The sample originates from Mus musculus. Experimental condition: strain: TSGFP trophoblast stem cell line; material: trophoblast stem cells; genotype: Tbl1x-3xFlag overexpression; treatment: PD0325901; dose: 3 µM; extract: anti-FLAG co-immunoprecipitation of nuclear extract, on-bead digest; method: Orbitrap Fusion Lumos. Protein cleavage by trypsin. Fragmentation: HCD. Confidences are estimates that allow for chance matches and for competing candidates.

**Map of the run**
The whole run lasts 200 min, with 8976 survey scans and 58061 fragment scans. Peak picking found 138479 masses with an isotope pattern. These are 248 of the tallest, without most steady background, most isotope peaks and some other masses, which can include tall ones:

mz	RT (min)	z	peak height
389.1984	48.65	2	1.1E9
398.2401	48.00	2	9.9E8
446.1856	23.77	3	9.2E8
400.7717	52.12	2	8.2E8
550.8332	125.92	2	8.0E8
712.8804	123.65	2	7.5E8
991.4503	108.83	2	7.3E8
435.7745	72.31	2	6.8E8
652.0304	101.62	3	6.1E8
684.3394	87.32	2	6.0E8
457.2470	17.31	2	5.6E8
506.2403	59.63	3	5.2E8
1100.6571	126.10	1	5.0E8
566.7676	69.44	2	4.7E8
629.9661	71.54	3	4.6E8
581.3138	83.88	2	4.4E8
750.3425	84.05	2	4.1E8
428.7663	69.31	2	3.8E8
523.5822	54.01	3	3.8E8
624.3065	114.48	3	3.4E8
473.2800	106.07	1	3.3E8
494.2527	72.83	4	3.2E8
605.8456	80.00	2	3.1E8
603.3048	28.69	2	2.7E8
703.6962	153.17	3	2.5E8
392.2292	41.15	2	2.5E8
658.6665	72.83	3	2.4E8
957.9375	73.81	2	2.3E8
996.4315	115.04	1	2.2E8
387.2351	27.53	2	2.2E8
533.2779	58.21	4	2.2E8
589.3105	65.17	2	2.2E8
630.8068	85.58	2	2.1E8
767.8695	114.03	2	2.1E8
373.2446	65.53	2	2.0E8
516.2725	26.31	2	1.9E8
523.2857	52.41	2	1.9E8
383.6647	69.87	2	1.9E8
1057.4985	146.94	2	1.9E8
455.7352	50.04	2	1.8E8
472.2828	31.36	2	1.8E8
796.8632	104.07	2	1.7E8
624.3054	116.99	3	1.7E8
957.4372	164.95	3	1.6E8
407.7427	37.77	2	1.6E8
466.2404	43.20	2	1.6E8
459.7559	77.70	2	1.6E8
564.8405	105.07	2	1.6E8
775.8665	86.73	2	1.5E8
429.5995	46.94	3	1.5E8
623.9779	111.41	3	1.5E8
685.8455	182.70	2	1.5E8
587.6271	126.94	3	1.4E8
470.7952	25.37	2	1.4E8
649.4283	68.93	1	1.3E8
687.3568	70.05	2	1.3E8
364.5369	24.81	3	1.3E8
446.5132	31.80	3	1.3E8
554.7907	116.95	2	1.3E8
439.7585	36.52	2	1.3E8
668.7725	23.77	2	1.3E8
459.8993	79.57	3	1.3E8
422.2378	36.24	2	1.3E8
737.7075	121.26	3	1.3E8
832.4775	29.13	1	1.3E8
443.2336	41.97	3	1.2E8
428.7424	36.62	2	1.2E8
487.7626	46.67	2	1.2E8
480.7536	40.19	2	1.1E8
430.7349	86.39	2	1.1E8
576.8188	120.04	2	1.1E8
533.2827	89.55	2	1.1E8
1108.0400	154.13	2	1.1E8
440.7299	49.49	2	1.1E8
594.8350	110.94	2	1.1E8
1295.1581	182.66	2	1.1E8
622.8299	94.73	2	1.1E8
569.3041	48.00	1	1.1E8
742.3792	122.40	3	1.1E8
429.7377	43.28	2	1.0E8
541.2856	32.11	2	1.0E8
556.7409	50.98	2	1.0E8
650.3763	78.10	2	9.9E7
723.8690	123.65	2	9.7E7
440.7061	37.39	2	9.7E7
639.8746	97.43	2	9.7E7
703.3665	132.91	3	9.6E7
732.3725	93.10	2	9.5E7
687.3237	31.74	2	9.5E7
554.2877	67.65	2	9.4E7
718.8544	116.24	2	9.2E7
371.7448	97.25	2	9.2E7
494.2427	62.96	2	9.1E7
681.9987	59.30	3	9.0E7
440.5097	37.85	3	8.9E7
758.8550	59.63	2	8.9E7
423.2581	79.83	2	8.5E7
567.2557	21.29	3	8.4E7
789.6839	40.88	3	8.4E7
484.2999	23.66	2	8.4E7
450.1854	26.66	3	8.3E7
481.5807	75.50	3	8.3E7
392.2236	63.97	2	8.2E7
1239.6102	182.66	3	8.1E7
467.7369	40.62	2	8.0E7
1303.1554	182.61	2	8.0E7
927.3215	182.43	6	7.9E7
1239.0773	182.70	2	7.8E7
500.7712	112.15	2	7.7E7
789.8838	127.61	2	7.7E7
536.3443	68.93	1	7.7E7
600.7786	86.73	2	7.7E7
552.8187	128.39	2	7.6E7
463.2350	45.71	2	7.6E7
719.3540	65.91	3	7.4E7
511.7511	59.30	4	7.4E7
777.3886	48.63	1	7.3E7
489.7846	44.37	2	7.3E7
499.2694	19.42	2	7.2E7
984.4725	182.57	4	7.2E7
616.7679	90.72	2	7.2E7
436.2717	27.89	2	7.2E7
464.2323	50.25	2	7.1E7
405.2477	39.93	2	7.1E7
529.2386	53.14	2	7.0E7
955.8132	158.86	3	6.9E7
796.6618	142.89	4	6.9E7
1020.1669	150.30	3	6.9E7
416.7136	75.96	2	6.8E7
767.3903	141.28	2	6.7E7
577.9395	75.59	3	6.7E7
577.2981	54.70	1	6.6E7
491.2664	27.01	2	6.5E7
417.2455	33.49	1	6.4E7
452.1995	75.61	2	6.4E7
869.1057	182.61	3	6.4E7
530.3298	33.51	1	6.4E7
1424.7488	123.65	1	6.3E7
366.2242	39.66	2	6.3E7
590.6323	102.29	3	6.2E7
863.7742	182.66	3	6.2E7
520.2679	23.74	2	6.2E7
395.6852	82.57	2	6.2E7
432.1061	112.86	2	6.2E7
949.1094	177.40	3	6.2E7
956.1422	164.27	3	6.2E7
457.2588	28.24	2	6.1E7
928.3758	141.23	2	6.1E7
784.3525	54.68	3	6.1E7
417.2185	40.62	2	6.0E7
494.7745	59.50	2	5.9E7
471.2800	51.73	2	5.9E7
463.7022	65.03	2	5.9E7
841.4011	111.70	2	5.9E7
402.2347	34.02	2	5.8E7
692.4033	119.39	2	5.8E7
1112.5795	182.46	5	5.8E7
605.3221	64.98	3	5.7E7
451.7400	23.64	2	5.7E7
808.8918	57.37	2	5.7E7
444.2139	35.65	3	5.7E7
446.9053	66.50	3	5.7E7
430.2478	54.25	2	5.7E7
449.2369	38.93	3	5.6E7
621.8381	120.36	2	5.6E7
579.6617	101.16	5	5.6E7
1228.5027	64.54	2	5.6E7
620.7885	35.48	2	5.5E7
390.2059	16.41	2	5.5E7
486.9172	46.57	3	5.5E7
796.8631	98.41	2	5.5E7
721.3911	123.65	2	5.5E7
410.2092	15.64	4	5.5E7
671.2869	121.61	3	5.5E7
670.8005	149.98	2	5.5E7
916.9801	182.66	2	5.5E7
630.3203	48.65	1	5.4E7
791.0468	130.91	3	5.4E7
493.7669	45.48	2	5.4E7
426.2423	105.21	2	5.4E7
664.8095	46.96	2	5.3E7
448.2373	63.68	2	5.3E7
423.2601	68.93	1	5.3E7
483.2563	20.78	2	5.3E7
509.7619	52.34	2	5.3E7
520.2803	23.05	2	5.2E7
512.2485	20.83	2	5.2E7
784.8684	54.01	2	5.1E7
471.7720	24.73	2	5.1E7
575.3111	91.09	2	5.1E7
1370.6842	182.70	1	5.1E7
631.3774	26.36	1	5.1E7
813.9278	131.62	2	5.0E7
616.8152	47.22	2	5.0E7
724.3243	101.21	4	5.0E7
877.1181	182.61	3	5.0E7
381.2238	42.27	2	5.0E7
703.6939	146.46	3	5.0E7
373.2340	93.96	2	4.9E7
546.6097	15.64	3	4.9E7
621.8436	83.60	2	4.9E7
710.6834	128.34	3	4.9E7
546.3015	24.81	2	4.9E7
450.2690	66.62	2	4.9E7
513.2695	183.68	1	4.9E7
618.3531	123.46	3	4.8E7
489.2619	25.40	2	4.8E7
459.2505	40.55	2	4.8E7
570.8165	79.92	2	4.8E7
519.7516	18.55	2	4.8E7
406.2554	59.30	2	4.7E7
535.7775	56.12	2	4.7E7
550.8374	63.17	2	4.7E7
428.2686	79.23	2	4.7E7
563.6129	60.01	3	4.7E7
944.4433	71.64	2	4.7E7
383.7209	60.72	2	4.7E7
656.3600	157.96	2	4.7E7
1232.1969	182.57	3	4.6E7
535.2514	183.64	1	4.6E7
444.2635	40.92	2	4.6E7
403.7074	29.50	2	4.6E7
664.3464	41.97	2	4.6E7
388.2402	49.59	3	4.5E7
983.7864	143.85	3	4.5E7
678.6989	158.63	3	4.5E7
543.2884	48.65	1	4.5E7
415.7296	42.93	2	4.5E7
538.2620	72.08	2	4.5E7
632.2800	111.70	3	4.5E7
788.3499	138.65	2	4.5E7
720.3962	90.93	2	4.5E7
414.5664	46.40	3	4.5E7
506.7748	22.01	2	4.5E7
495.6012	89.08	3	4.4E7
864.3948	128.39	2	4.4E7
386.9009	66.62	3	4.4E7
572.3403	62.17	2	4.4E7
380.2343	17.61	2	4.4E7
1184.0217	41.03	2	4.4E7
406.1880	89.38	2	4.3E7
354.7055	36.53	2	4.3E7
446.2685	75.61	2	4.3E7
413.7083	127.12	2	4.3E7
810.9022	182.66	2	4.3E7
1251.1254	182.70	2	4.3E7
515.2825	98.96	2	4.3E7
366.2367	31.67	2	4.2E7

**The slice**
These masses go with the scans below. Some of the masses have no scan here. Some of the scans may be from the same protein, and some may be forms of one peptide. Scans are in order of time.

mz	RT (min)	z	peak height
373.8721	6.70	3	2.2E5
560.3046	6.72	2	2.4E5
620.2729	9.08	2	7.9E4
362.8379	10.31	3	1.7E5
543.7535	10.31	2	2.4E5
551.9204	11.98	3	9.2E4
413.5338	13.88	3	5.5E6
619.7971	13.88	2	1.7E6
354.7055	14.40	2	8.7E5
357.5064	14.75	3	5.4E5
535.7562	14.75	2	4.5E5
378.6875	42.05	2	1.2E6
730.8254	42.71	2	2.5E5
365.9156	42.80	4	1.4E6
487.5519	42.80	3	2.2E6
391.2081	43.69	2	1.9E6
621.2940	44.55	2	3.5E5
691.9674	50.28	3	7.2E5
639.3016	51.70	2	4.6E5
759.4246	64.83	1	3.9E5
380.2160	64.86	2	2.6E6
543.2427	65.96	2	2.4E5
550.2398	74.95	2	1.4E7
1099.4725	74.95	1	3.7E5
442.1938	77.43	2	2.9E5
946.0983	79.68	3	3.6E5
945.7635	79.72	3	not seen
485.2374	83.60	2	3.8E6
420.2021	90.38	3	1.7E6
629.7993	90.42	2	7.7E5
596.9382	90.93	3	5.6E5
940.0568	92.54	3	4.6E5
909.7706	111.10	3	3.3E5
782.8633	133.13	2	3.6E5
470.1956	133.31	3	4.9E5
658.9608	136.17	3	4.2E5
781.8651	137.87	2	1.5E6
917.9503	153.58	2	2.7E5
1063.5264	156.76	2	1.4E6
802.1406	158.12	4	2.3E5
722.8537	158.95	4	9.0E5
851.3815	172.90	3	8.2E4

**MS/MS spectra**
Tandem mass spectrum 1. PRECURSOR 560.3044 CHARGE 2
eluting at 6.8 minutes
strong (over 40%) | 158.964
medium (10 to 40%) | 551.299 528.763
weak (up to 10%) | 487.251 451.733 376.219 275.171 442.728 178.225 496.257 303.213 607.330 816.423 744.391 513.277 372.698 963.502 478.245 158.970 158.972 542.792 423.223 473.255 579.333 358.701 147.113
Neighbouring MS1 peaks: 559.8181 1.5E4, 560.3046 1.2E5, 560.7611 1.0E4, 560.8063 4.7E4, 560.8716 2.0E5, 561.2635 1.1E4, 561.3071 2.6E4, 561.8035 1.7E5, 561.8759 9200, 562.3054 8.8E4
Fragment assignments:
* 147.113 = y1
* 275.171 = y3
* 376.219 = y4
* 513.277 = y5
* 963.502 = y9
* 607.330 = b5
* 744.391 = b6
* 372.698 = b6^2+
* 423.223 = b7^2+
* 451.733 = b8^2+
* 487.251 = b9^2+
* 442.728 = b8-H2O^2+
* 478.245 = b9-H2O^2+
* 579.333 = a5
* 551.299 = p-H2O^2+
Plausible peptides:
1) RHEAIHTGAK | 0.99
Protein: Myc-associated zinc finger protein (Maz, P56671)

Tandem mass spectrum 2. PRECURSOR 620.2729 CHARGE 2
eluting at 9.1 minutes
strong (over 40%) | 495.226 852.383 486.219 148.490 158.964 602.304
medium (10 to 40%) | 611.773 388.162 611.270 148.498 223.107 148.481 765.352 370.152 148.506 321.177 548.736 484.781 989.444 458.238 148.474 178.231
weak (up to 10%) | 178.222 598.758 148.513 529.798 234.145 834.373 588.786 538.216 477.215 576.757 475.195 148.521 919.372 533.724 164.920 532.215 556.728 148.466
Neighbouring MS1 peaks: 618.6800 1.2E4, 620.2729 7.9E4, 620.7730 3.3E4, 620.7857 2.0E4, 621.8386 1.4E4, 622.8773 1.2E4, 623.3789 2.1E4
Fragment assignments:
* 234.145 = y2
* 321.177 = y3
* 458.238 = y4
* 765.352 = y7
* 852.383 = y8
* 989.444 = y9
* 495.226 = y9^2+
* 576.757 = y10^2+
* 388.162 = b3
* 475.195 = b4
* 532.215 = b5
* 919.372 = b8
* 834.373 = y8-H2O
* 486.219 = y9-H2O^2+
* 370.152 = b3-H2O
* 538.216 = b10-H2O^2+
* 223.107 = a2
* 611.270 = p-H2O^2+
* 611.773 = p-H2O^2+ M+1
Plausible peptides:
1) SYHSGSYHSSK | 0.99
Protein: U2 small nuclear ribonucleoprotein auxiliary factor 35 kDa subunit-related protein 2-like (Zrsr2-ps1, Q64707)

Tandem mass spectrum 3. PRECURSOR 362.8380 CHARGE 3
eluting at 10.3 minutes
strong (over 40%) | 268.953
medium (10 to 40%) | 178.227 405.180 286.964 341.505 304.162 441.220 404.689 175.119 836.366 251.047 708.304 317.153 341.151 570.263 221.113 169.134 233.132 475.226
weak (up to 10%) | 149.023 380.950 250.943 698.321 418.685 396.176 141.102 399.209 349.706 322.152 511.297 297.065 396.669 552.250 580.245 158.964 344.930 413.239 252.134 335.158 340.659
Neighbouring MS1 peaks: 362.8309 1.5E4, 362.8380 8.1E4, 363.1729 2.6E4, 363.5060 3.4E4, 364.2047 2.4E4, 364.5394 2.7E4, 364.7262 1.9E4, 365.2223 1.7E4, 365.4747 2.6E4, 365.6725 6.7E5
Fragment assignments:
* 175.119 = y1
* 304.162 = y2
* 441.220 = y3
* 221.113 = y3^2+
* 570.263 = y4
* 698.321 = y5
* 552.250 = y4-H2O
* 340.659 = y5-H2O^2+
* 341.151 = y5-NH3^2+
* 404.689 = y6-H2O^2+
* 405.180 = y6-NH3^2+
* 233.132 = a2
* 341.505 = p-CH4SO^3+
Plausible peptides:
1) M[Oxidation]IQQEHER | 0.99
Protein: CLK4-associating serine/arginine rich protein (Clasrp, Q8CFC7)

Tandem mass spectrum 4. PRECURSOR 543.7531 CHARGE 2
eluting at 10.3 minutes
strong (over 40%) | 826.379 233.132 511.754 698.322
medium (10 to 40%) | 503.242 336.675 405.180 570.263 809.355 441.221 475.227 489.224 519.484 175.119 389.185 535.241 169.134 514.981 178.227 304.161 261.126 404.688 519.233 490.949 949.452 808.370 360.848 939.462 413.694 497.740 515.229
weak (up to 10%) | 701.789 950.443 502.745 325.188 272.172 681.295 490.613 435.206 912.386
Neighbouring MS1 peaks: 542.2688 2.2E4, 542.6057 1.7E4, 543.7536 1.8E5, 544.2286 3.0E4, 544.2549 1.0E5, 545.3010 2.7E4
Same neutral mass as scan 3, at another charge and at about the same time. Shared peaks include that scan's y1, y2, y3, y4 and y5.
Fragment assignments:
* 175.119 = y1
* 304.161 = y2
* 441.221 = y3
* 570.263 = y4
* 698.322 = y5
* 826.379 = y6
* 413.694 = y6^2+
* 939.462 = y7
* 261.126 = b2
* 389.185 = b3
* 912.386 = b7
* 681.295 = y5-NH3
* 808.370 = y6-H2O
* 809.355 = y6-NH3
* 404.688 = y6-H2O^2+
* 405.180 = y6-NH3^2+
* 325.188 = b3-CH4SO
* 233.132 = a2
* 511.754 = p-CH4SO^2+
* 535.241 = p-NH3^2+
Plausible peptides:
1) M[Oxidation]IQQEHER | 0.99
Protein: CLK4-associating serine/arginine rich protein (Clasrp, Q8CFC7)

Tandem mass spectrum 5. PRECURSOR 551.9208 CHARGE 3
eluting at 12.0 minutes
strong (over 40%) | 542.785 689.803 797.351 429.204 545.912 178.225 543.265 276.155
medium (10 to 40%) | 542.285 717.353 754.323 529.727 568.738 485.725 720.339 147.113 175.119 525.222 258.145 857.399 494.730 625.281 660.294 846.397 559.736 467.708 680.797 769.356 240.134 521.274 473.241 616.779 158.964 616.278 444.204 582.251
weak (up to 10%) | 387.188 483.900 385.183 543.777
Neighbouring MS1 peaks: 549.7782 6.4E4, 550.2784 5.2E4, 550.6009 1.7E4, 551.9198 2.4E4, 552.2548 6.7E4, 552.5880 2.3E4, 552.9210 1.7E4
Fragment assignments:
* 147.113 = y1
* 276.155 = y2
* 720.339 = y6
* 857.399 = y7
* 429.204 = y7^2+
* 660.294 = b6
* 797.351 = b7
* 467.708 = b8^2+
* 525.222 = b9^2+
* 568.738 = b10^2+
* 625.281 = b11^2+
* 689.803 = b12^2+
* 754.323 = b13^2+
* 258.145 = y2-H2O
* 387.188 = y3-H2O
* 559.736 = b10-H2O^2+
* 616.278 = b11-H2O^2+
* 680.797 = b12-H2O^2+
* 769.356 = a7
* 545.912 = p-H2O^3+
* 616.779 = b11-H2O^2+ M+1
Plausible peptides:
1) REEASSHHDSLEEK | 0.99
Protein: Structure-specific endonuclease subunit SLX4 (Slx4, Q6P1D7)

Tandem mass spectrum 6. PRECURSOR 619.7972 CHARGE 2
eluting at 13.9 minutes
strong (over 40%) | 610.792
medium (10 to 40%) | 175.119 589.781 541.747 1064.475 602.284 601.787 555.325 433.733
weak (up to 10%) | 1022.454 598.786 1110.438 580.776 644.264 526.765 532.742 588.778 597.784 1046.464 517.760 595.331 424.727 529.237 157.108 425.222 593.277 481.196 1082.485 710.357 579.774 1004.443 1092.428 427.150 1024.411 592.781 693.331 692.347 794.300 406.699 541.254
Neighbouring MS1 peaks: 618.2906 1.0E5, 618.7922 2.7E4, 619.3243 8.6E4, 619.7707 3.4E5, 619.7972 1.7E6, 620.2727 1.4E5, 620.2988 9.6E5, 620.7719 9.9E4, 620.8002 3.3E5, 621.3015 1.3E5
Fragment assignments:
* 175.119 = y1
* 595.331 = y4
* 710.357 = y5
* 433.733 = y6^2+
* 526.765 = y8^2+
* 529.237 = b5
* 644.264 = b6
* 1064.475 = b9
* 532.742 = b9^2+
* 157.108 = y1-H2O
* 692.347 = y5-H2O
* 693.331 = y5-NH3
* 424.727 = y6-H2O^2+
* 425.222 = y6-NH3^2+
* 517.760 = y8-H2O^2+
* 1046.464 = b9-H2O
* 610.792 = p-H2O^2+
Plausible peptides:
1) GEADRDTYRR | 0.99
Protein: Small ribosomal subunit protein eS10 (Rps10, P63325)
Likely co-fragmented peptide: KSTQETHC[Methylthio]MK, charge 2, m/z 619.77; its peaks: y3 427.150, y6 794.300, b9 1092.428, y9 1110.438

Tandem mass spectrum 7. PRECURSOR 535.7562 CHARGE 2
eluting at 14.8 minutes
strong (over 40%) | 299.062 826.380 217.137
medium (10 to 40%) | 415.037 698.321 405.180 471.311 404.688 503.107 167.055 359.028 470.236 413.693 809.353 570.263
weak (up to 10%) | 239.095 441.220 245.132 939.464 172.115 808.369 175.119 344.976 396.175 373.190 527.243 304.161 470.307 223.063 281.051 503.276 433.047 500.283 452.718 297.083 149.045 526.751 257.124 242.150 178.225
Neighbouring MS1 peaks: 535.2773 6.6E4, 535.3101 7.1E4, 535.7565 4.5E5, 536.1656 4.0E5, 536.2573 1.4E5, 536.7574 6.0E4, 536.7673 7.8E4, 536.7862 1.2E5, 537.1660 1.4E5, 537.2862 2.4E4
Against scan 4, this peptide measures about 15.99 Da lighter. The peaks in common include scan 4's y1, y2, y3, y4, y5, y6, y6^2+ and y7. Shifted by that mass: that scan's b2 to 245.132, b3 to 373.190.
Fragment assignments:
* 175.119 = y1
* 304.161 = y2
* 441.220 = y3
* 570.263 = y4
* 698.321 = y5
* 826.380 = y6
* 413.693 = y6^2+
* 939.464 = y7
* 470.236 = y7^2+
* 245.132 = b2
* 373.190 = b3
* 808.369 = y6-H2O
* 809.353 = y6-NH3
* 404.688 = y6-H2O^2+
* 405.180 = y6-NH3^2+
* 217.137 = a2
* 526.751 = p-H2O^2+
* 527.243 = p-NH3^2+
* 242.150 = int. IQ
* 257.124 = int. QQ
Plausible peptides:
1) MIQQEHER | 0.99
Protein: CLK4-associating serine/arginine rich protein (Clasrp, Q8CFC7)

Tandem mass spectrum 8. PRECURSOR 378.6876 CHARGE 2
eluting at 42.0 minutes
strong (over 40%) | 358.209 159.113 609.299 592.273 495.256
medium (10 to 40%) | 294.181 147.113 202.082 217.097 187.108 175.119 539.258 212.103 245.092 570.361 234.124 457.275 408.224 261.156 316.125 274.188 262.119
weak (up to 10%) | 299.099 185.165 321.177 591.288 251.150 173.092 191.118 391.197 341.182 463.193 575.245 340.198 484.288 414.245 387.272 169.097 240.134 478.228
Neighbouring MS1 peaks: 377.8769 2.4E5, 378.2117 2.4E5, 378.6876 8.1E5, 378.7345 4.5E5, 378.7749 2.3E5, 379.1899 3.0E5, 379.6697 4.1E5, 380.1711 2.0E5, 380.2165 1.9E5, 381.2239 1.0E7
Fragment assignments: no assignments
Plausible peptides: not identified

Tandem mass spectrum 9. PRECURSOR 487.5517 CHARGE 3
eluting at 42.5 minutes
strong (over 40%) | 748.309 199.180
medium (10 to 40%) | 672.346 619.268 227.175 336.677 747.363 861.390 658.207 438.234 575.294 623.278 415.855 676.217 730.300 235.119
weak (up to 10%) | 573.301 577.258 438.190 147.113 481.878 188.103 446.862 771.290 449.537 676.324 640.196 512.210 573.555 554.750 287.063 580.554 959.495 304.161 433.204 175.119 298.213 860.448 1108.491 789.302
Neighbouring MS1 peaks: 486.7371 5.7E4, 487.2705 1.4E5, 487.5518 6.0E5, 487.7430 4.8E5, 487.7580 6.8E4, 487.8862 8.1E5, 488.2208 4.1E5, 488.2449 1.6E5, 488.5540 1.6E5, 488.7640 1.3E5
Fragment assignments:
* 147.113 = y1
* 438.234 = y3
* 575.294 = y4
* 672.346 = y5
* 336.677 = y5^2+
* 959.495 = y8
* 1108.491 = y9
* 554.750 = y9^2+
* 623.278 = y10^2+
* 415.855 = y10^3+
* 449.537 = y11^3+
* 676.217 = b6
* 789.302 = b7
* 512.210 = b9^2+
* 658.207 = b6-H2O
* 771.290 = b7-H2O
* 188.103 = a2
* 481.878 = p-NH3^3+
Plausible peptides:
1) NTHC[Methylthio]SSLPHYQK | 0.99
Protein: Matrin-3 (Matr3, Q8K310)
Likely co-fragmented peptide: LLEGEEER, charge 2, m/z 487.74; its peaks: y1 175.119, b2 227.175, y2 304.161, y3 433.204, y5 619.268, y6 748.309, y7 861.390

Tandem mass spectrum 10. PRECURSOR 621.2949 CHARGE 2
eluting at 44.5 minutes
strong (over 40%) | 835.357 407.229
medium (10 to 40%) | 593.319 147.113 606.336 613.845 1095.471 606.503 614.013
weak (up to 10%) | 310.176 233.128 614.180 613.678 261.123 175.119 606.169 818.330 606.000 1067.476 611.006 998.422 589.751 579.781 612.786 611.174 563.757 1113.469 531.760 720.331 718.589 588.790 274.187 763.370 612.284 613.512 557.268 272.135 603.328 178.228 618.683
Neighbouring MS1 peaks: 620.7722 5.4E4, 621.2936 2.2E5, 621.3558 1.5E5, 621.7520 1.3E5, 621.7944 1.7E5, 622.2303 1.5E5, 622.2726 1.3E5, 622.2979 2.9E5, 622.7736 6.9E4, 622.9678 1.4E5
Fragment assignments:
* 147.113 = y1
* 310.176 = y2
* 407.229 = y3
* 272.135 = b2
* 557.268 = b5
* 720.331 = b6
* 835.357 = b7
* 1095.471 = b9
* 1067.476 = y9-H2O
* 818.330 = b7-NH3
* 612.284 = p-H2O^2+
* 612.786 = p-NH3^2+
* 233.128 = int. PY-CO
* 261.123 = int. PY
Plausible peptides:
1) RDSPTYDPYK | 0.99
Protein: CLK4-associating serine/arginine rich protein (Clasrp, Q8CFC7)

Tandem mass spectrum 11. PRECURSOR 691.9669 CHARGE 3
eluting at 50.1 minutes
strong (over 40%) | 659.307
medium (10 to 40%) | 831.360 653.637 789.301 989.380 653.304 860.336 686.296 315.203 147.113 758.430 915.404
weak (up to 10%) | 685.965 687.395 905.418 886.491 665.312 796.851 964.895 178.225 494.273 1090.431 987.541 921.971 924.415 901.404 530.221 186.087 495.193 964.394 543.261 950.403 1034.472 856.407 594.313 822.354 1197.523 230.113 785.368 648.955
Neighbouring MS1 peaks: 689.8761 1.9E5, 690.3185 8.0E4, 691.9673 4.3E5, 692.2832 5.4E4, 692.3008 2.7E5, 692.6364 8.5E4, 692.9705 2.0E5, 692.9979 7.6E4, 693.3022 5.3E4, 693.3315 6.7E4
Fragment assignments: no assignments
Plausible peptides: none found

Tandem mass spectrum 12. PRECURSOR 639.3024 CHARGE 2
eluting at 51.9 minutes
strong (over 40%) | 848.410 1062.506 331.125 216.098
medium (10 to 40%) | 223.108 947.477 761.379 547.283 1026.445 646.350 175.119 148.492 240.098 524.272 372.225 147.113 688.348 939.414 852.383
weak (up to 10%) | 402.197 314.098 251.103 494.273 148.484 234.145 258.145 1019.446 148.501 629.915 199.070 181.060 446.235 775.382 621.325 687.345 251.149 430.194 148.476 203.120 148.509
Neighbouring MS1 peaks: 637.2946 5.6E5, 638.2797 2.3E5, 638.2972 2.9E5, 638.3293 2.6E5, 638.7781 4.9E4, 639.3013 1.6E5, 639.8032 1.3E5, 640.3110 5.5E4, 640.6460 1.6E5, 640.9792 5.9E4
Fragment assignments:
* 175.119 = y1
* 446.235 = y4
* 547.283 = y5
* 646.350 = y6
* 761.379 = y7
* 848.410 = y8
* 947.477 = y9
* 1062.506 = y10
* 216.098 = b2
* 331.125 = b3
* 430.194 = b4
* 199.070 = b2-NH3
* 314.098 = b3-NH3
* 402.197 = a4
Plausible peptides:
1) SQDVSDVTAAER | 0.99
Protein: Transcription initiation factor TFIID subunit 11 (Taf11, Q99JX1)

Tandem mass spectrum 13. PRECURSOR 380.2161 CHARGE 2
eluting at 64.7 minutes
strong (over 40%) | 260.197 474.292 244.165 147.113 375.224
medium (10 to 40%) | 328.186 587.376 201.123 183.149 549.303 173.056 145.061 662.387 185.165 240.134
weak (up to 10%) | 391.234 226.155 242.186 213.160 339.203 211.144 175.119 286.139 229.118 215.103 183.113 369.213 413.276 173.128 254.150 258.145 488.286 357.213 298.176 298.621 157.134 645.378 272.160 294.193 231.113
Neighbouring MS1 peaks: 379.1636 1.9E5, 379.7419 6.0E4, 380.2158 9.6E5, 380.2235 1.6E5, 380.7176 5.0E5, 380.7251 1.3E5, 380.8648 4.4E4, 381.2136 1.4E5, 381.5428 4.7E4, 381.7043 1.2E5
Fragment assignments:
* 147.113 = y1
* 260.197 = y2
* 375.224 = y3
* 474.292 = y4
* 587.376 = y5
* 294.193 = y5^2+
* 173.056 = b2
* 286.139 = b3
* 242.186 = y2-H2O
* 357.213 = y3-H2O
* 145.061 = a2
* 258.145 = a3
* 185.165 = int. IV-CO
* 201.123 = int. DI-CO
* 213.160 = int. IV
* 215.103 = int. VD
* 229.118 = int. DI
* 328.186 = int. DIV
Plausible peptides:
1) GDIVDIK | 0.99
Protein: Large ribosomal subunit protein eL21 (Rpl21, O09167)

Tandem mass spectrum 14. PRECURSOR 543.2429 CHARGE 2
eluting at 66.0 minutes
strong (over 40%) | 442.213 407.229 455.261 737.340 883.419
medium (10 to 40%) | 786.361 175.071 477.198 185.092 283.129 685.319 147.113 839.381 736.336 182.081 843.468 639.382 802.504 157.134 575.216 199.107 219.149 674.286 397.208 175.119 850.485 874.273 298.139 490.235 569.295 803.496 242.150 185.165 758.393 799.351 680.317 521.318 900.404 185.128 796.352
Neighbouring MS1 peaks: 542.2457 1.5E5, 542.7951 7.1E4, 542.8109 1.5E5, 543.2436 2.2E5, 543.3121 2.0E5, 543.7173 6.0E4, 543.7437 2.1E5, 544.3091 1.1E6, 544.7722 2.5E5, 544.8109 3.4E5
Fragment assignments:
* 147.113 = y1
* 407.229 = y3
* 685.319 = y5
* 786.361 = y6
* 883.419 = y7
* 442.213 = y7^2+
* 175.071 = a2
* 477.198 = int. PTYD
Plausible peptides:
1) DSPTYDPYK | 0.99
Protein: CLK4-associating serine/arginine rich protein (Clasrp, Q8CFC7)

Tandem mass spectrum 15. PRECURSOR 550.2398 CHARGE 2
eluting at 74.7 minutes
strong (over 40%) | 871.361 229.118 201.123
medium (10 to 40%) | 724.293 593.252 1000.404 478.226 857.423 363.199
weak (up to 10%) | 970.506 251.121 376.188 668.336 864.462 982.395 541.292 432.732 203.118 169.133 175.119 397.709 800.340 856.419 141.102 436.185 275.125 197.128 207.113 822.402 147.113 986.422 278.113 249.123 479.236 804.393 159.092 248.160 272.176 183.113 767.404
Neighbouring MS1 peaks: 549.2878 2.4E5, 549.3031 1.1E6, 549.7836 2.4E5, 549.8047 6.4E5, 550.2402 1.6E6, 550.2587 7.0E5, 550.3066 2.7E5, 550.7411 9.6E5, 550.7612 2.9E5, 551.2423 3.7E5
Fragment assignments:
* 175.119 = y1
* 363.199 = y3
* 478.226 = y4
* 593.252 = y5
* 724.293 = y6
* 871.361 = y7
* 436.185 = y7^2+
* 1000.404 = y8
* 229.118 = b2
* 376.188 = b3
* 982.395 = y8-H2O
* 201.123 = a2
Plausible peptides:
1) VEFMDDTSR | 0.99
Protein: Small ribosomal subunit protein eS28 (Rps28, P62858)

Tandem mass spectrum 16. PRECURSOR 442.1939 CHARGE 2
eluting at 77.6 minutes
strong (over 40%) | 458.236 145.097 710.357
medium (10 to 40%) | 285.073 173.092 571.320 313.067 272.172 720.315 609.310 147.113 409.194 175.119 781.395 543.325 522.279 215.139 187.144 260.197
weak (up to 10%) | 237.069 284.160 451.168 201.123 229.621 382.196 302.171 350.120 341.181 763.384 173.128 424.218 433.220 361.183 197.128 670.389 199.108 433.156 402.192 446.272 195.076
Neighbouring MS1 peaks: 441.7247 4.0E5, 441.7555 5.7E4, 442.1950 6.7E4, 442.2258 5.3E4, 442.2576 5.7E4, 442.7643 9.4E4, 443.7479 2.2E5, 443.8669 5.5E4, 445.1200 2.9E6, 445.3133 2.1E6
Fragment assignments:
* 175.119 = y1
* 361.183 = y3
* 458.236 = y4
* 229.621 = y4^2+
* 571.320 = y5
* 720.315 = y6
* 313.067 = b2
* 285.073 = a2
Plausible peptides:
1) YC[Methylthio]IPGER | 0.99
Protein: Exosome complex component CSL4 (Exosc1, Q9DAA6)
Likely co-fragmented peptide: TATSLC[Methylthio]LK, charge 2, m/z 441.72; its peaks: y1 147.113, b2 173.092, y2 260.197, y3 409.194, y4 522.279, y5 609.310, y6 710.357, y7 781.395

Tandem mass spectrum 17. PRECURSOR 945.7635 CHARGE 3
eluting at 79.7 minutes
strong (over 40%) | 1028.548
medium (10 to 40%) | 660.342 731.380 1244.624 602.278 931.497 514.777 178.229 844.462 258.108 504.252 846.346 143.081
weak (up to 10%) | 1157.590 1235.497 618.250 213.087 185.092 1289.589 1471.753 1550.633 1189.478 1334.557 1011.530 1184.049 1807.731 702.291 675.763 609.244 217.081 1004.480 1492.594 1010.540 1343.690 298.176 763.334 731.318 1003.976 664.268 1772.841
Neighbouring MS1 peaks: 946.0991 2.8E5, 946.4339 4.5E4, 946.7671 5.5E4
Fragment assignments:
* 504.252 = y4
* 660.342 = y6
* 731.380 = y7
* 844.462 = y8
* 931.497 = y9
* 1028.548 = y10
* 514.777 = y10^2+
* 1157.590 = y11
* 1244.624 = y12
* 1343.690 = y13
* 1471.753 = y15
* 1772.841 = y18
* 1003.976 = y20^2+
* 1289.589 = y26^2+
* 143.081 = b2
* 258.108 = b3
* 1492.594 = b16
* 1807.731 = b19
* 1010.540 = y10-H2O
* 1011.530 = y10-NH3
* 185.092 = int. PS
* 213.087 = int. DP
* 217.081 = int. SE
* 298.176 = int. PSL
* 1004.480 = y20^2+ M+1
Plausible peptides:
1) AADPDGSTNPHGEDGAVSEPSLAGVQSNR | 0.98
Protein: Structure-specific endonuclease subunit SLX4 (Slx4, Q6P1D7)

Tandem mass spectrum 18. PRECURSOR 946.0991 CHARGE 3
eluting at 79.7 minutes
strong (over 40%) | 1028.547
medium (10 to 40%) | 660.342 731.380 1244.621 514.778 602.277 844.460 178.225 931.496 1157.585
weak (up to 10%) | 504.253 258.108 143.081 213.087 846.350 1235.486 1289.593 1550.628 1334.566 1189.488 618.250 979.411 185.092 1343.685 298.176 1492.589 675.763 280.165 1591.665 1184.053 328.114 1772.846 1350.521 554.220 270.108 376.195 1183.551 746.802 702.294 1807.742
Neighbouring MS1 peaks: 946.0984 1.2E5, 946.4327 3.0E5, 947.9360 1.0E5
Fragment assignments:
* 376.195 = y3
* 504.253 = y4
* 660.342 = y6
* 731.380 = y7
* 844.460 = y8
* 931.496 = y9
* 1028.547 = y10
* 514.778 = y10^2+
* 1157.585 = y11
* 1244.621 = y12
* 1343.685 = y13
* 1772.846 = y18
* 1183.551 = y24^2+
* 1289.593 = y26^2+
* 143.081 = b2
* 258.108 = b3
* 1492.589 = b16
* 746.802 = b16^2+
* 1591.665 = b17
* 1807.742 = b19
* 185.092 = int. PS
* 213.087 = int. DP
* 270.108 = int. PDG
* 280.165 = int. PSL-H2O
* 298.176 = int. PSL
* 328.114 = int. DPD
* 1184.053 = y24^2+ M+1
Plausible peptides:
1) AADPDGSTNPHGEDGAVSEPSLAGVQSNR via the M+1 peak | 0.98
Protein: Structure-specific endonuclease subunit SLX4 (Slx4, Q6P1D7)

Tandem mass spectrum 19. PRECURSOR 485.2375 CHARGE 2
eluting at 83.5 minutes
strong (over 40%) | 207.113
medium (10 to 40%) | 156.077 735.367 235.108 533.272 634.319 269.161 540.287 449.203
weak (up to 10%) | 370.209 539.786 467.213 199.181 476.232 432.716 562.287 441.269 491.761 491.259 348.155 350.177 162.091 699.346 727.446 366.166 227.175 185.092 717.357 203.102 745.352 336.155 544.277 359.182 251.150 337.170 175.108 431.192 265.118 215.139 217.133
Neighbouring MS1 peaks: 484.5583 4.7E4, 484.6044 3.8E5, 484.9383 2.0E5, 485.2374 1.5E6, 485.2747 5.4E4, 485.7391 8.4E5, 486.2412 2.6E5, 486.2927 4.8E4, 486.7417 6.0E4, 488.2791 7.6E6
Fragment assignments: no assignments
Plausible peptides: no reliable match

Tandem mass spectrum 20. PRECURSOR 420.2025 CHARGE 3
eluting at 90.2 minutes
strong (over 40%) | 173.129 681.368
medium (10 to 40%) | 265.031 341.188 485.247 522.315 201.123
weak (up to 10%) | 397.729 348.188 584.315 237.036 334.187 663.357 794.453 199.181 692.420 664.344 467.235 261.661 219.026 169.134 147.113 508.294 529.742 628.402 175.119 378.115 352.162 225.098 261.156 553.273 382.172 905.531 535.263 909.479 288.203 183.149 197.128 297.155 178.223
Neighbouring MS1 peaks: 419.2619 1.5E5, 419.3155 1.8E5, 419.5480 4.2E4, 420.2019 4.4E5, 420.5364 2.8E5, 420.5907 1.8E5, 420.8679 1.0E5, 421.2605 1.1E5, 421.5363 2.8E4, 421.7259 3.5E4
Fragment assignments:
* 147.113 = y1
* 261.156 = y2
* 348.188 = y3
* 485.247 = y4
* 584.315 = y5
* 681.368 = y6
* 341.188 = y6^2+
* 794.453 = y7
* 397.729 = y7^2+
* 909.479 = y8
* 529.742 = y9^2+
* 201.123 = b2
* 467.235 = y4-H2O
* 663.357 = y6-H2O
* 664.344 = y6-NH3
* 173.129 = a2
* 169.134 = int. PV-CO
* 197.128 = int. PV
* 225.098 = int. HS
* 237.036 = int. C[Methylthio]D-CO
* 265.031 = int. C[Methylthio]D
* 334.187 = int. PVH
* 378.115 = int. IC[Methylthio]D
* 535.263 = int. PVHSN
Plausible peptides:
1) SIC[Methylthio]DLPVHSNK | 0.99
Protein: Matrin-3 (Matr3, Q8K310)

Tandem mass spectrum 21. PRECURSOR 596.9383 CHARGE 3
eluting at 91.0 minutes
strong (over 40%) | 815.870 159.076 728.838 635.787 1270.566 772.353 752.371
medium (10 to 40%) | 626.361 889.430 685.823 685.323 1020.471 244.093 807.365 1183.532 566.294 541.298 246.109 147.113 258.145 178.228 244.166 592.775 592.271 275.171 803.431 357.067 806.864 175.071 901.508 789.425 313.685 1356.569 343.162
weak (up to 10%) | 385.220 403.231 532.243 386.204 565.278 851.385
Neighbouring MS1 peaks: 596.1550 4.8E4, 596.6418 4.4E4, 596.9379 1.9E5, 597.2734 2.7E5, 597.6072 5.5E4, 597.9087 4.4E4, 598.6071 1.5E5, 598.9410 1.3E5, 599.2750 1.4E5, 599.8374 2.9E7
Fragment assignments:
* 147.113 = y1
* 275.171 = y2
* 403.231 = y3
* 566.294 = y4
* 752.371 = y5
* 889.430 = y6
* 1020.471 = y7
* 1183.532 = y8
* 592.271 = y8^2+
* 1270.566 = y9
* 635.787 = y9^2+
* 685.323 = y10^2+
* 728.838 = y11^2+
* 772.353 = y12^2+
* 815.870 = y13^2+
* 851.385 = y14^2+
* 159.076 = b2
* 246.109 = b3
* 258.145 = y2-NH3
* 385.220 = y3-H2O
* 386.204 = y3-NH3
* 806.864 = y13-H2O^2+
* 175.071 = int. SS
* 592.775 = y8^2+ M+1
* 685.823 = y10^2+ M+1
* 807.365 = y13-H2O^2+ M+1
Plausible peptides:
1) SASSSVSYMHWYQQK | 0.99
Protein: Ig kappa chain V-VI region XRPC 44 (P01675)

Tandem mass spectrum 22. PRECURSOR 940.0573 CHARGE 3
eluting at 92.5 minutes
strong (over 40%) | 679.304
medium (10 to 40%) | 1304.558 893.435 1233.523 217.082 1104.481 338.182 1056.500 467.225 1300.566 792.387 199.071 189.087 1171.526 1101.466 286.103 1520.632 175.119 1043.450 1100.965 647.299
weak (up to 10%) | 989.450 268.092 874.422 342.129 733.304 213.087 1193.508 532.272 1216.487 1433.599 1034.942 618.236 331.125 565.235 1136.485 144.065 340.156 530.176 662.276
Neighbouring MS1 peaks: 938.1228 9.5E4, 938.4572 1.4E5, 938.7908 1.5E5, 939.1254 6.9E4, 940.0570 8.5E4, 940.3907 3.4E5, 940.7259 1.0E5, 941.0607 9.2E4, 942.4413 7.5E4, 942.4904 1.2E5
Fragment assignments:
* 175.119 = y1
* 338.182 = y2
* 467.225 = y3
* 679.304 = y5
* 340.156 = y5^2+
* 792.387 = y6
* 893.435 = y7
* 1056.500 = y8
* 1171.526 = y9
* 1300.566 = y10
* 1043.450 = y17^2+
* 1100.965 = y18^2+
* 1136.485 = y19^2+
* 1193.508 = y20^2+
* 217.082 = b2
* 618.236 = b6
* 662.276 = y5-NH3
* 1034.942 = y17-NH3^2+
* 199.071 = b2-H2O
* 286.103 = b3-H2O
* 530.176 = b5-NH3
* 189.087 = a2
* 213.087 = int. PD
* 331.125 = int. SEN
* 342.129 = int. PDE
* 1101.466 = y18^2+ M+1
Plausible peptides:
1) DTSENADGQNDENKEDYTIPDEYR | 0.99
Protein: Matrin-3 (Matr3, Q8K310)

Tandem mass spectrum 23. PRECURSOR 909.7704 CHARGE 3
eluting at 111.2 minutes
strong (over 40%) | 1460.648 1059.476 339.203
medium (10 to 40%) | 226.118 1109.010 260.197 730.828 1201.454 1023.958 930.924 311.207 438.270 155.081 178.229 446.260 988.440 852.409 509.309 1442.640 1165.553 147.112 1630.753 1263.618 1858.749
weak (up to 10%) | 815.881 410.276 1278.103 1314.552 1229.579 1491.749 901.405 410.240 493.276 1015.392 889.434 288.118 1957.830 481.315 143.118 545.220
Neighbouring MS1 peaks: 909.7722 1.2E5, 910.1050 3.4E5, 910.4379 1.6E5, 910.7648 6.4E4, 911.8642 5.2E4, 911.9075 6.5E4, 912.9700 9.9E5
Fragment assignments:
* 147.112 = y1
* 260.197 = y2
* 446.260 = y4
* 889.434 = y8
* 1460.648 = y13
* 730.828 = y13^2+
* 1630.753 = y15
* 815.881 = y15^2+
* 930.924 = y17^2+
* 988.440 = y18^2+
* 1023.958 = y19^2+
* 1059.476 = y20^2+
* 1109.010 = y21^2+
* 1165.553 = y22^2+
* 1229.579 = y24^2+
* 1278.103 = y25^2+
* 852.409 = y25^3+
* 1442.640 = y13-H2O
* 155.081 = b2-H2O
* 493.276 = b6-H2O
* 226.118 = int. PGA
* 288.118 = int. ADT
* 339.203 = int. PGAL
* 438.270 = int. PGALV
* 509.309 = int. PGALVA
Plausible peptides:
1) ATPGALVAADTEGIPEETDRDGDADLK | 0.99
Protein: Transcription initiation factor TFIID subunit 11 (Taf11, Q99JX1)

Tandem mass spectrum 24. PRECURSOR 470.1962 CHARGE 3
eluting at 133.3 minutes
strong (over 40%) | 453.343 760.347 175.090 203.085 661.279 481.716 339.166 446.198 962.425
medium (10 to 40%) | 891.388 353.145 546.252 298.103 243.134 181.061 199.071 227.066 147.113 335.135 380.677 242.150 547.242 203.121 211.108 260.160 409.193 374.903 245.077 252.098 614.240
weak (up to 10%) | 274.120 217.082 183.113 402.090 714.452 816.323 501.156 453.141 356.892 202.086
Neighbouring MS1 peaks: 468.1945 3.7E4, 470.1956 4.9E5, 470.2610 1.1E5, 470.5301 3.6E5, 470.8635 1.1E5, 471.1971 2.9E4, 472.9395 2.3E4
Fragment assignments:
* 147.113 = y1
* 409.193 = y3
* 546.252 = y4
* 661.279 = y5
* 760.347 = y6
* 380.677 = y6^2+
* 891.388 = y7
* 446.198 = y7^2+
* 962.425 = y8
* 481.716 = y8^2+
* 547.242 = y9^2+
* 245.077 = b2
* 227.066 = b2-H2O
* 298.103 = b3-H2O
* 217.082 = a2
* 175.090 = int. AM-CO
* 203.085 = int. AM
* 274.120 = int. AMA
* 402.090 = int. DHC[Methylthio]
* 501.156 = int. VDHC[Methylthio]
Plausible peptides:
1) EDAMAMVDHC[Methylthio]LK | 0.99
Protein: Matrin-3 (Matr3, Q8K310)

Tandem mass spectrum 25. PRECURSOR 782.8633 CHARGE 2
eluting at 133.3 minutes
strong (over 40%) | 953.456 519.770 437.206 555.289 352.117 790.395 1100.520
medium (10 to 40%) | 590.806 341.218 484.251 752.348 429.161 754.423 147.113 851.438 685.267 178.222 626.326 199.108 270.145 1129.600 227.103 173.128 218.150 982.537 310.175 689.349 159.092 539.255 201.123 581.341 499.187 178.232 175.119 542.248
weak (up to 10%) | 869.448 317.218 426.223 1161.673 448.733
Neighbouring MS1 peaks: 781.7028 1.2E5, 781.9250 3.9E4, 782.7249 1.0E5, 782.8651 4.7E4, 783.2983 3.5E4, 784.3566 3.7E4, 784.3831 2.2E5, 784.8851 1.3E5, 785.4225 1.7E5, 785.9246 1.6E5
Fragment assignments:
* 147.113 = y1
* 218.150 = y2
* 317.218 = y3
* 689.349 = y6
* 790.395 = y7
* 953.456 = y8
* 1100.520 = y9
* 352.117 = b3
* 201.123 = y2-NH3
* 499.187 = int. C[Trioxidation]SLF
Plausible peptides:
1) LC[Trioxidation]SLFYTNEEVAK | 0.85
Protein: Matrin-3 (Matr3, Q8K310)

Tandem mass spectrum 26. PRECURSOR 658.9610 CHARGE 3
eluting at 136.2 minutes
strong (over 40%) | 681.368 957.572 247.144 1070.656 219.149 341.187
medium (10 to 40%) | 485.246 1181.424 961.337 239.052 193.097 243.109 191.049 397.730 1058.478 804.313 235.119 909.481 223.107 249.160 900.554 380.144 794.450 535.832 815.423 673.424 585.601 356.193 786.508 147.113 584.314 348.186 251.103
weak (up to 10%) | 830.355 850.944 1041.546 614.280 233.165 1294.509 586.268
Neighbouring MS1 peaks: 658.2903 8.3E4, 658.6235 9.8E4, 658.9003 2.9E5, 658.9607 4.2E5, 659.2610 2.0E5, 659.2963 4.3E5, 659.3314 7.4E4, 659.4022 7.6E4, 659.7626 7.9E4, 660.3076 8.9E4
Relative to scan 20, the neutral mass is about 716.28 Da heavier. The peaks in common include scan 20's y3, y4, y5, y6, y6^2+, y7, y7^2+ and y8.
Fragment assignments:
* 147.113 = y1
* 348.186 = y3
* 485.246 = y4
* 584.314 = y5
* 681.368 = y6
* 341.187 = y6^2+
* 794.450 = y7
* 397.730 = y7^2+
* 909.481 = y8
* 1058.478 = y9
* 585.601 = y15^3+
* 804.313 = b7
* 1181.424 = b10
* 1294.509 = b11
* 193.097 = a2
Plausible peptides:
1) GYPHLC[Methylthio]SIC[Methylthio]DLPVHSNK | 0.99
Protein: Matrin-3 (Matr3, Q8K310)

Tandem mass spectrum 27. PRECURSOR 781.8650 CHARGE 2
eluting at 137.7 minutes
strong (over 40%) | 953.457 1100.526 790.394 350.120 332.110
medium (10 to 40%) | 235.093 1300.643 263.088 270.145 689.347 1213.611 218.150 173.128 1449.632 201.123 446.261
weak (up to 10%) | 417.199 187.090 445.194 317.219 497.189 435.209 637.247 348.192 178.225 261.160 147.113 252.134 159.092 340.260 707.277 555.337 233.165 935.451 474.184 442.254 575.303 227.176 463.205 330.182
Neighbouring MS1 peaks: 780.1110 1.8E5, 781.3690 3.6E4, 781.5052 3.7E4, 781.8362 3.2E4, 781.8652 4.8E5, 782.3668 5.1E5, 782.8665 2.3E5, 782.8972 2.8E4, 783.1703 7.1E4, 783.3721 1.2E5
Against scan 25, this peptide measures about 2.00 Da lighter. Shared peaks include scan 25's y1, y2, y3, y6, y7, y8 and y9. Shifted by that mass: that scan's b3 to 350.120.
Fragment assignments:
* 147.113 = y1
* 218.150 = y2
* 317.219 = y3
* 446.261 = y4
* 575.303 = y5
* 689.347 = y6
* 790.394 = y7
* 953.457 = y8
* 1100.526 = y9
* 1213.611 = y10
* 1300.643 = y11
* 1449.632 = y12
* 263.088 = b2
* 350.120 = b3
* 463.205 = b4
* 201.123 = y2-NH3
* 935.451 = y8-H2O
* 332.110 = b3-H2O
* 445.194 = b4-H2O
* 235.093 = a2
* 435.209 = a4
* 233.165 = int. LF-CO
* 261.160 = int. LF
* 330.182 = int. SLF-H2O
* 348.192 = int. SLF
* 474.184 = int. TNEE
* 497.189 = int. C[Methylthio]SLF
Plausible peptides:
1) LC[Methylthio]SLFYTNEEVAK | 0.99
Protein: Matrin-3 (Matr3, Q8K310)

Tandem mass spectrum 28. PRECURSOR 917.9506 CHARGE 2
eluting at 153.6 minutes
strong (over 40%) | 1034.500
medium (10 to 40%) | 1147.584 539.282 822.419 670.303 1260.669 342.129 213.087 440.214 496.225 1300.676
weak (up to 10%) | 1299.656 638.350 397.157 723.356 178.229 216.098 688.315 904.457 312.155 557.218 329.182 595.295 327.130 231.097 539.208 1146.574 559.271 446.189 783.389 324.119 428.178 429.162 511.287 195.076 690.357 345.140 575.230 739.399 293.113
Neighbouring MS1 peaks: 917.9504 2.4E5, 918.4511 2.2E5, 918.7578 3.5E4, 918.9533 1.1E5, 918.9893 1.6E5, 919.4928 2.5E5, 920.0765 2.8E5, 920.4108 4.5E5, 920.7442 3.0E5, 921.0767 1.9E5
Fragment assignments:
* 397.157 = y3
* 496.225 = y4
* 595.295 = y5
* 723.356 = y7
* 822.419 = y8
* 1034.500 = y10
* 1147.584 = y11
* 1260.669 = y12
* 231.097 = b2
* 575.230 = b5
* 688.315 = b6
* 213.087 = b2-H2O
* 342.129 = b3-H2O
* 429.162 = b4-H2O
* 557.218 = b5-H2O
* 670.303 = b6-H2O
* 783.389 = b7-H2O
* 216.098 = int. SQ
* 312.155 = int. PDV
* 327.130 = int. ESQ-H2O
* 329.182 = int. SQL
* 345.140 = int. ESQ
* 440.214 = int. PDVGA
* 446.189 = int. TESQ
* 539.282 = int. PDVGAV
Plausible peptides:
1) ETESQLLPDVGAVVTC[Methylthio]K | 0.99
Protein: Exosome complex component CSL4 (Exosc1, Q9DAA6)

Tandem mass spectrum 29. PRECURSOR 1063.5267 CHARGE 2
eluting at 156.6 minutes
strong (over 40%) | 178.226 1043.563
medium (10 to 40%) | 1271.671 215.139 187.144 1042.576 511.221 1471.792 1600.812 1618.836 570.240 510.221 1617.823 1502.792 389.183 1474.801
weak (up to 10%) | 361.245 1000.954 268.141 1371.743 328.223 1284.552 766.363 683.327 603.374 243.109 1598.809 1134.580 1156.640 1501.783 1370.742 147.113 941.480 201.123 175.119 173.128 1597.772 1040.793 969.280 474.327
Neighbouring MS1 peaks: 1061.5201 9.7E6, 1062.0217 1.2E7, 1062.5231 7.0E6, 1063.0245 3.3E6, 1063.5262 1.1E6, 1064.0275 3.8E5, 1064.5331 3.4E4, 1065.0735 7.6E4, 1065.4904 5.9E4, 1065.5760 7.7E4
Fragment assignments: no assignments
Plausible peptides: not identified

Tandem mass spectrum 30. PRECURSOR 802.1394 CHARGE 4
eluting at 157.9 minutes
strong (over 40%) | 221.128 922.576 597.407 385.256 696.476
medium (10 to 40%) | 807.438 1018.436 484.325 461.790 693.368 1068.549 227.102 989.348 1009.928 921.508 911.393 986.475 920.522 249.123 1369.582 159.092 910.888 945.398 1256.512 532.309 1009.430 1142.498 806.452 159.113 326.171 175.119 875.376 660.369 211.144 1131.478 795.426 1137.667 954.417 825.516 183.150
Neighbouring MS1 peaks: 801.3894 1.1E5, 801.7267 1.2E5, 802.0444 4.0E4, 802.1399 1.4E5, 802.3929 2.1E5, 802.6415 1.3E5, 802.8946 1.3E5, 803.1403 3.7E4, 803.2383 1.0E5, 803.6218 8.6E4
Fragment assignments:
* 175.119 = y1
* 385.256 = y3
* 484.325 = y4
* 597.407 = y5
* 696.476 = y6
* 825.516 = y7
* 922.576 = y8
* 461.790 = y8^2+
* 1137.667 = y10
* 986.475 = y26^3+
* 249.123 = b2
* 1142.498 = b20^2+
* 221.128 = a2
* 183.150 = int. PL-CO
* 211.144 = int. PL
* 227.102 = int. PE
* 326.171 = int. PEV
Plausible peptides:
1) TFPLC[Methylthio]FDDHDPAVIHENASQPEVLVPIR | 0.90
Protein: SWI/SNF-related matrix-associated actin-dependent regulator of chromatin subfamily B member 1 (Smarcb1, Q9Z0H3)
Likely co-fragmented peptide: SVDETTQAM[Oxidation]AFDGIIFQGQSLK, charge 3, m/z 801.39; its peaks: y5 532.309, y6 660.369, y7 807.438, y8 920.522

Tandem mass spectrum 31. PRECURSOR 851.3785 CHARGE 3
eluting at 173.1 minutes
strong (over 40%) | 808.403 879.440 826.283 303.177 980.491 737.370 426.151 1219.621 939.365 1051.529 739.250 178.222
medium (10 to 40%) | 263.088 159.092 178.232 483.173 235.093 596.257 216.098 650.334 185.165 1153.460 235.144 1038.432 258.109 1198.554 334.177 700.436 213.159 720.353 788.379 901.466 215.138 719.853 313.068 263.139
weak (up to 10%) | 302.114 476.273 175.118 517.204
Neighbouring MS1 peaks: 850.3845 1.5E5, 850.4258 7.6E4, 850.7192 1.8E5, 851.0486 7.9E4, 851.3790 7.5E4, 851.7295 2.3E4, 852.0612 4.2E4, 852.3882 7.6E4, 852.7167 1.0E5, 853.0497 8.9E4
Fragment assignments: no assignments
Plausible peptides: unknown
A peptide near this m/z would explain some peaks: LVSASTDNIVSQWDVLSGDC[Methylthio]DQR, charge 3, m/z 852.06; its peaks: y1 175.118, b2 213.159, y2 303.177, y6 739.250, b8 788.379, y7 826.283, b9 901.466, y8 939.365, y9 1038.432, y10 1153.460

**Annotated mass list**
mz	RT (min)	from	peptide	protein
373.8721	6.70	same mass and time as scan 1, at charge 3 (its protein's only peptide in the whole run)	RHEAIHTGAK	Maz (rests on one peptide)
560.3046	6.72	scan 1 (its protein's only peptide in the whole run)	RHEAIHTGAK	Maz (rests on one peptide)
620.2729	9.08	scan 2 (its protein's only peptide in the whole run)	SYHSGSYHSSK	Zrsr2-ps1 (rests on one peptide)
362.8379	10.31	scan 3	M[Oxidation]IQQEHER	Clasrp
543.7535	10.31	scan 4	M[Oxidation]IQQEHER	Clasrp
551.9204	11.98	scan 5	REEASSHHDSLEEK	Slx4
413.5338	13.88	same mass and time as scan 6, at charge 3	GEADRDTYRR	Rps10
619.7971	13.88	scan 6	GEADRDTYRR	Rps10
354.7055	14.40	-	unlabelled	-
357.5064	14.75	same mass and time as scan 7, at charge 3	MIQQEHER	Clasrp
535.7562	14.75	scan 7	MIQQEHER	Clasrp
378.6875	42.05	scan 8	unlabelled	-
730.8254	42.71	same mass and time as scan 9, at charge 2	NTHC[Methylthio]SSLPHYQK	Matr3
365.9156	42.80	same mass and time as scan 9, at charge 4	NTHC[Methylthio]SSLPHYQK	Matr3
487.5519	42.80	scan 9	NTHC[Methylthio]SSLPHYQK	Matr3
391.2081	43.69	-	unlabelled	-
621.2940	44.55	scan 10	RDSPTYDPYK	Clasrp
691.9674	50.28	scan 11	unlabelled	-
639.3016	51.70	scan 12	SQDVSDVTAAER	Taf11
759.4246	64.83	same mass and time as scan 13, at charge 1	GDIVDIK	Rpl21
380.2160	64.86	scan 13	GDIVDIK	Rpl21
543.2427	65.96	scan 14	DSPTYDPYK	Clasrp
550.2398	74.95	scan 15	VEFMDDTSR	Rps28
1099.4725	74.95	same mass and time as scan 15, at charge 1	VEFMDDTSR	Rps28
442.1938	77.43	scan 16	YC[Methylthio]IPGER	Exosc1
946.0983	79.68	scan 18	AADPDGSTNPHGEDGAVSEPSLAGVQSNR via the M+1 peak	Slx4
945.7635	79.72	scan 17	AADPDGSTNPHGEDGAVSEPSLAGVQSNR	Slx4
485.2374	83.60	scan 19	unlabelled	-
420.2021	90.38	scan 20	SIC[Methylthio]DLPVHSNK	Matr3
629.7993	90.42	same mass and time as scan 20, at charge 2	SIC[Methylthio]DLPVHSNK	Matr3
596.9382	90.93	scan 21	SASSSVSYMHWYQQK	Ig kappa chain V-VI region XRPC 44 (P01675)
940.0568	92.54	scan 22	DTSENADGQNDENKEDYTIPDEYR	Matr3
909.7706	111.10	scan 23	ATPGALVAADTEGIPEETDRDGDADLK	Taf11
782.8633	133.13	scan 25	LC[Trioxidation]SLFYTNEEVAK	Matr3
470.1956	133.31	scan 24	EDAMAMVDHC[Methylthio]LK	Matr3
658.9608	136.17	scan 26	GYPHLC[Methylthio]SIC[Methylthio]DLPVHSNK	Matr3
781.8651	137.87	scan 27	LC[Methylthio]SLFYTNEEVAK	Matr3
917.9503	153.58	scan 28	ETESQLLPDVGAVVTC[Methylthio]K	Exosc1
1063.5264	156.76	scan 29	unlabelled	-
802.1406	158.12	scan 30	TFPLC[Methylthio]FDDHDPAVIHENASQPEVLVPIR	Smarcb1
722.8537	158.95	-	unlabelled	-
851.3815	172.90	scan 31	unlabelled	-

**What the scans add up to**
- Scans 3, 4, 7, 10 and 14: 3 peptides of CLK4-associating serine/arginine rich protein (Clasrp, Q8CFC7). These scans cover residues 292-301 and 595-602 of its 668 residues.
- Scans 5, 17 and 18: 2 peptides of Structure-specific endonuclease subunit SLX4 (Slx4, Q6P1D7). These scans cover residues 102-115 and 684-712 of its 1565 residues.
- Scans 9, 20, 22, 24, 25, 26 and 27: 6 peptides of Matrin-3 (Matr3, Q8K310). These scans cover residues 288-304, 543-554, 756-779 and 804-828 of its 846 residues.
- Scans 12 and 23: 2 peptides of Transcription initiation factor TFIID subunit 11 (Taf11, Q99JX1). These scans cover residues 23-49 and 60-71 of its 211 residues.
- Scans 16 and 28: 2 peptides of Exosome complex component CSL4 (Exosc1, Q9DAA6). These scans cover residues 7-13 and 58-74 of its 195 residues.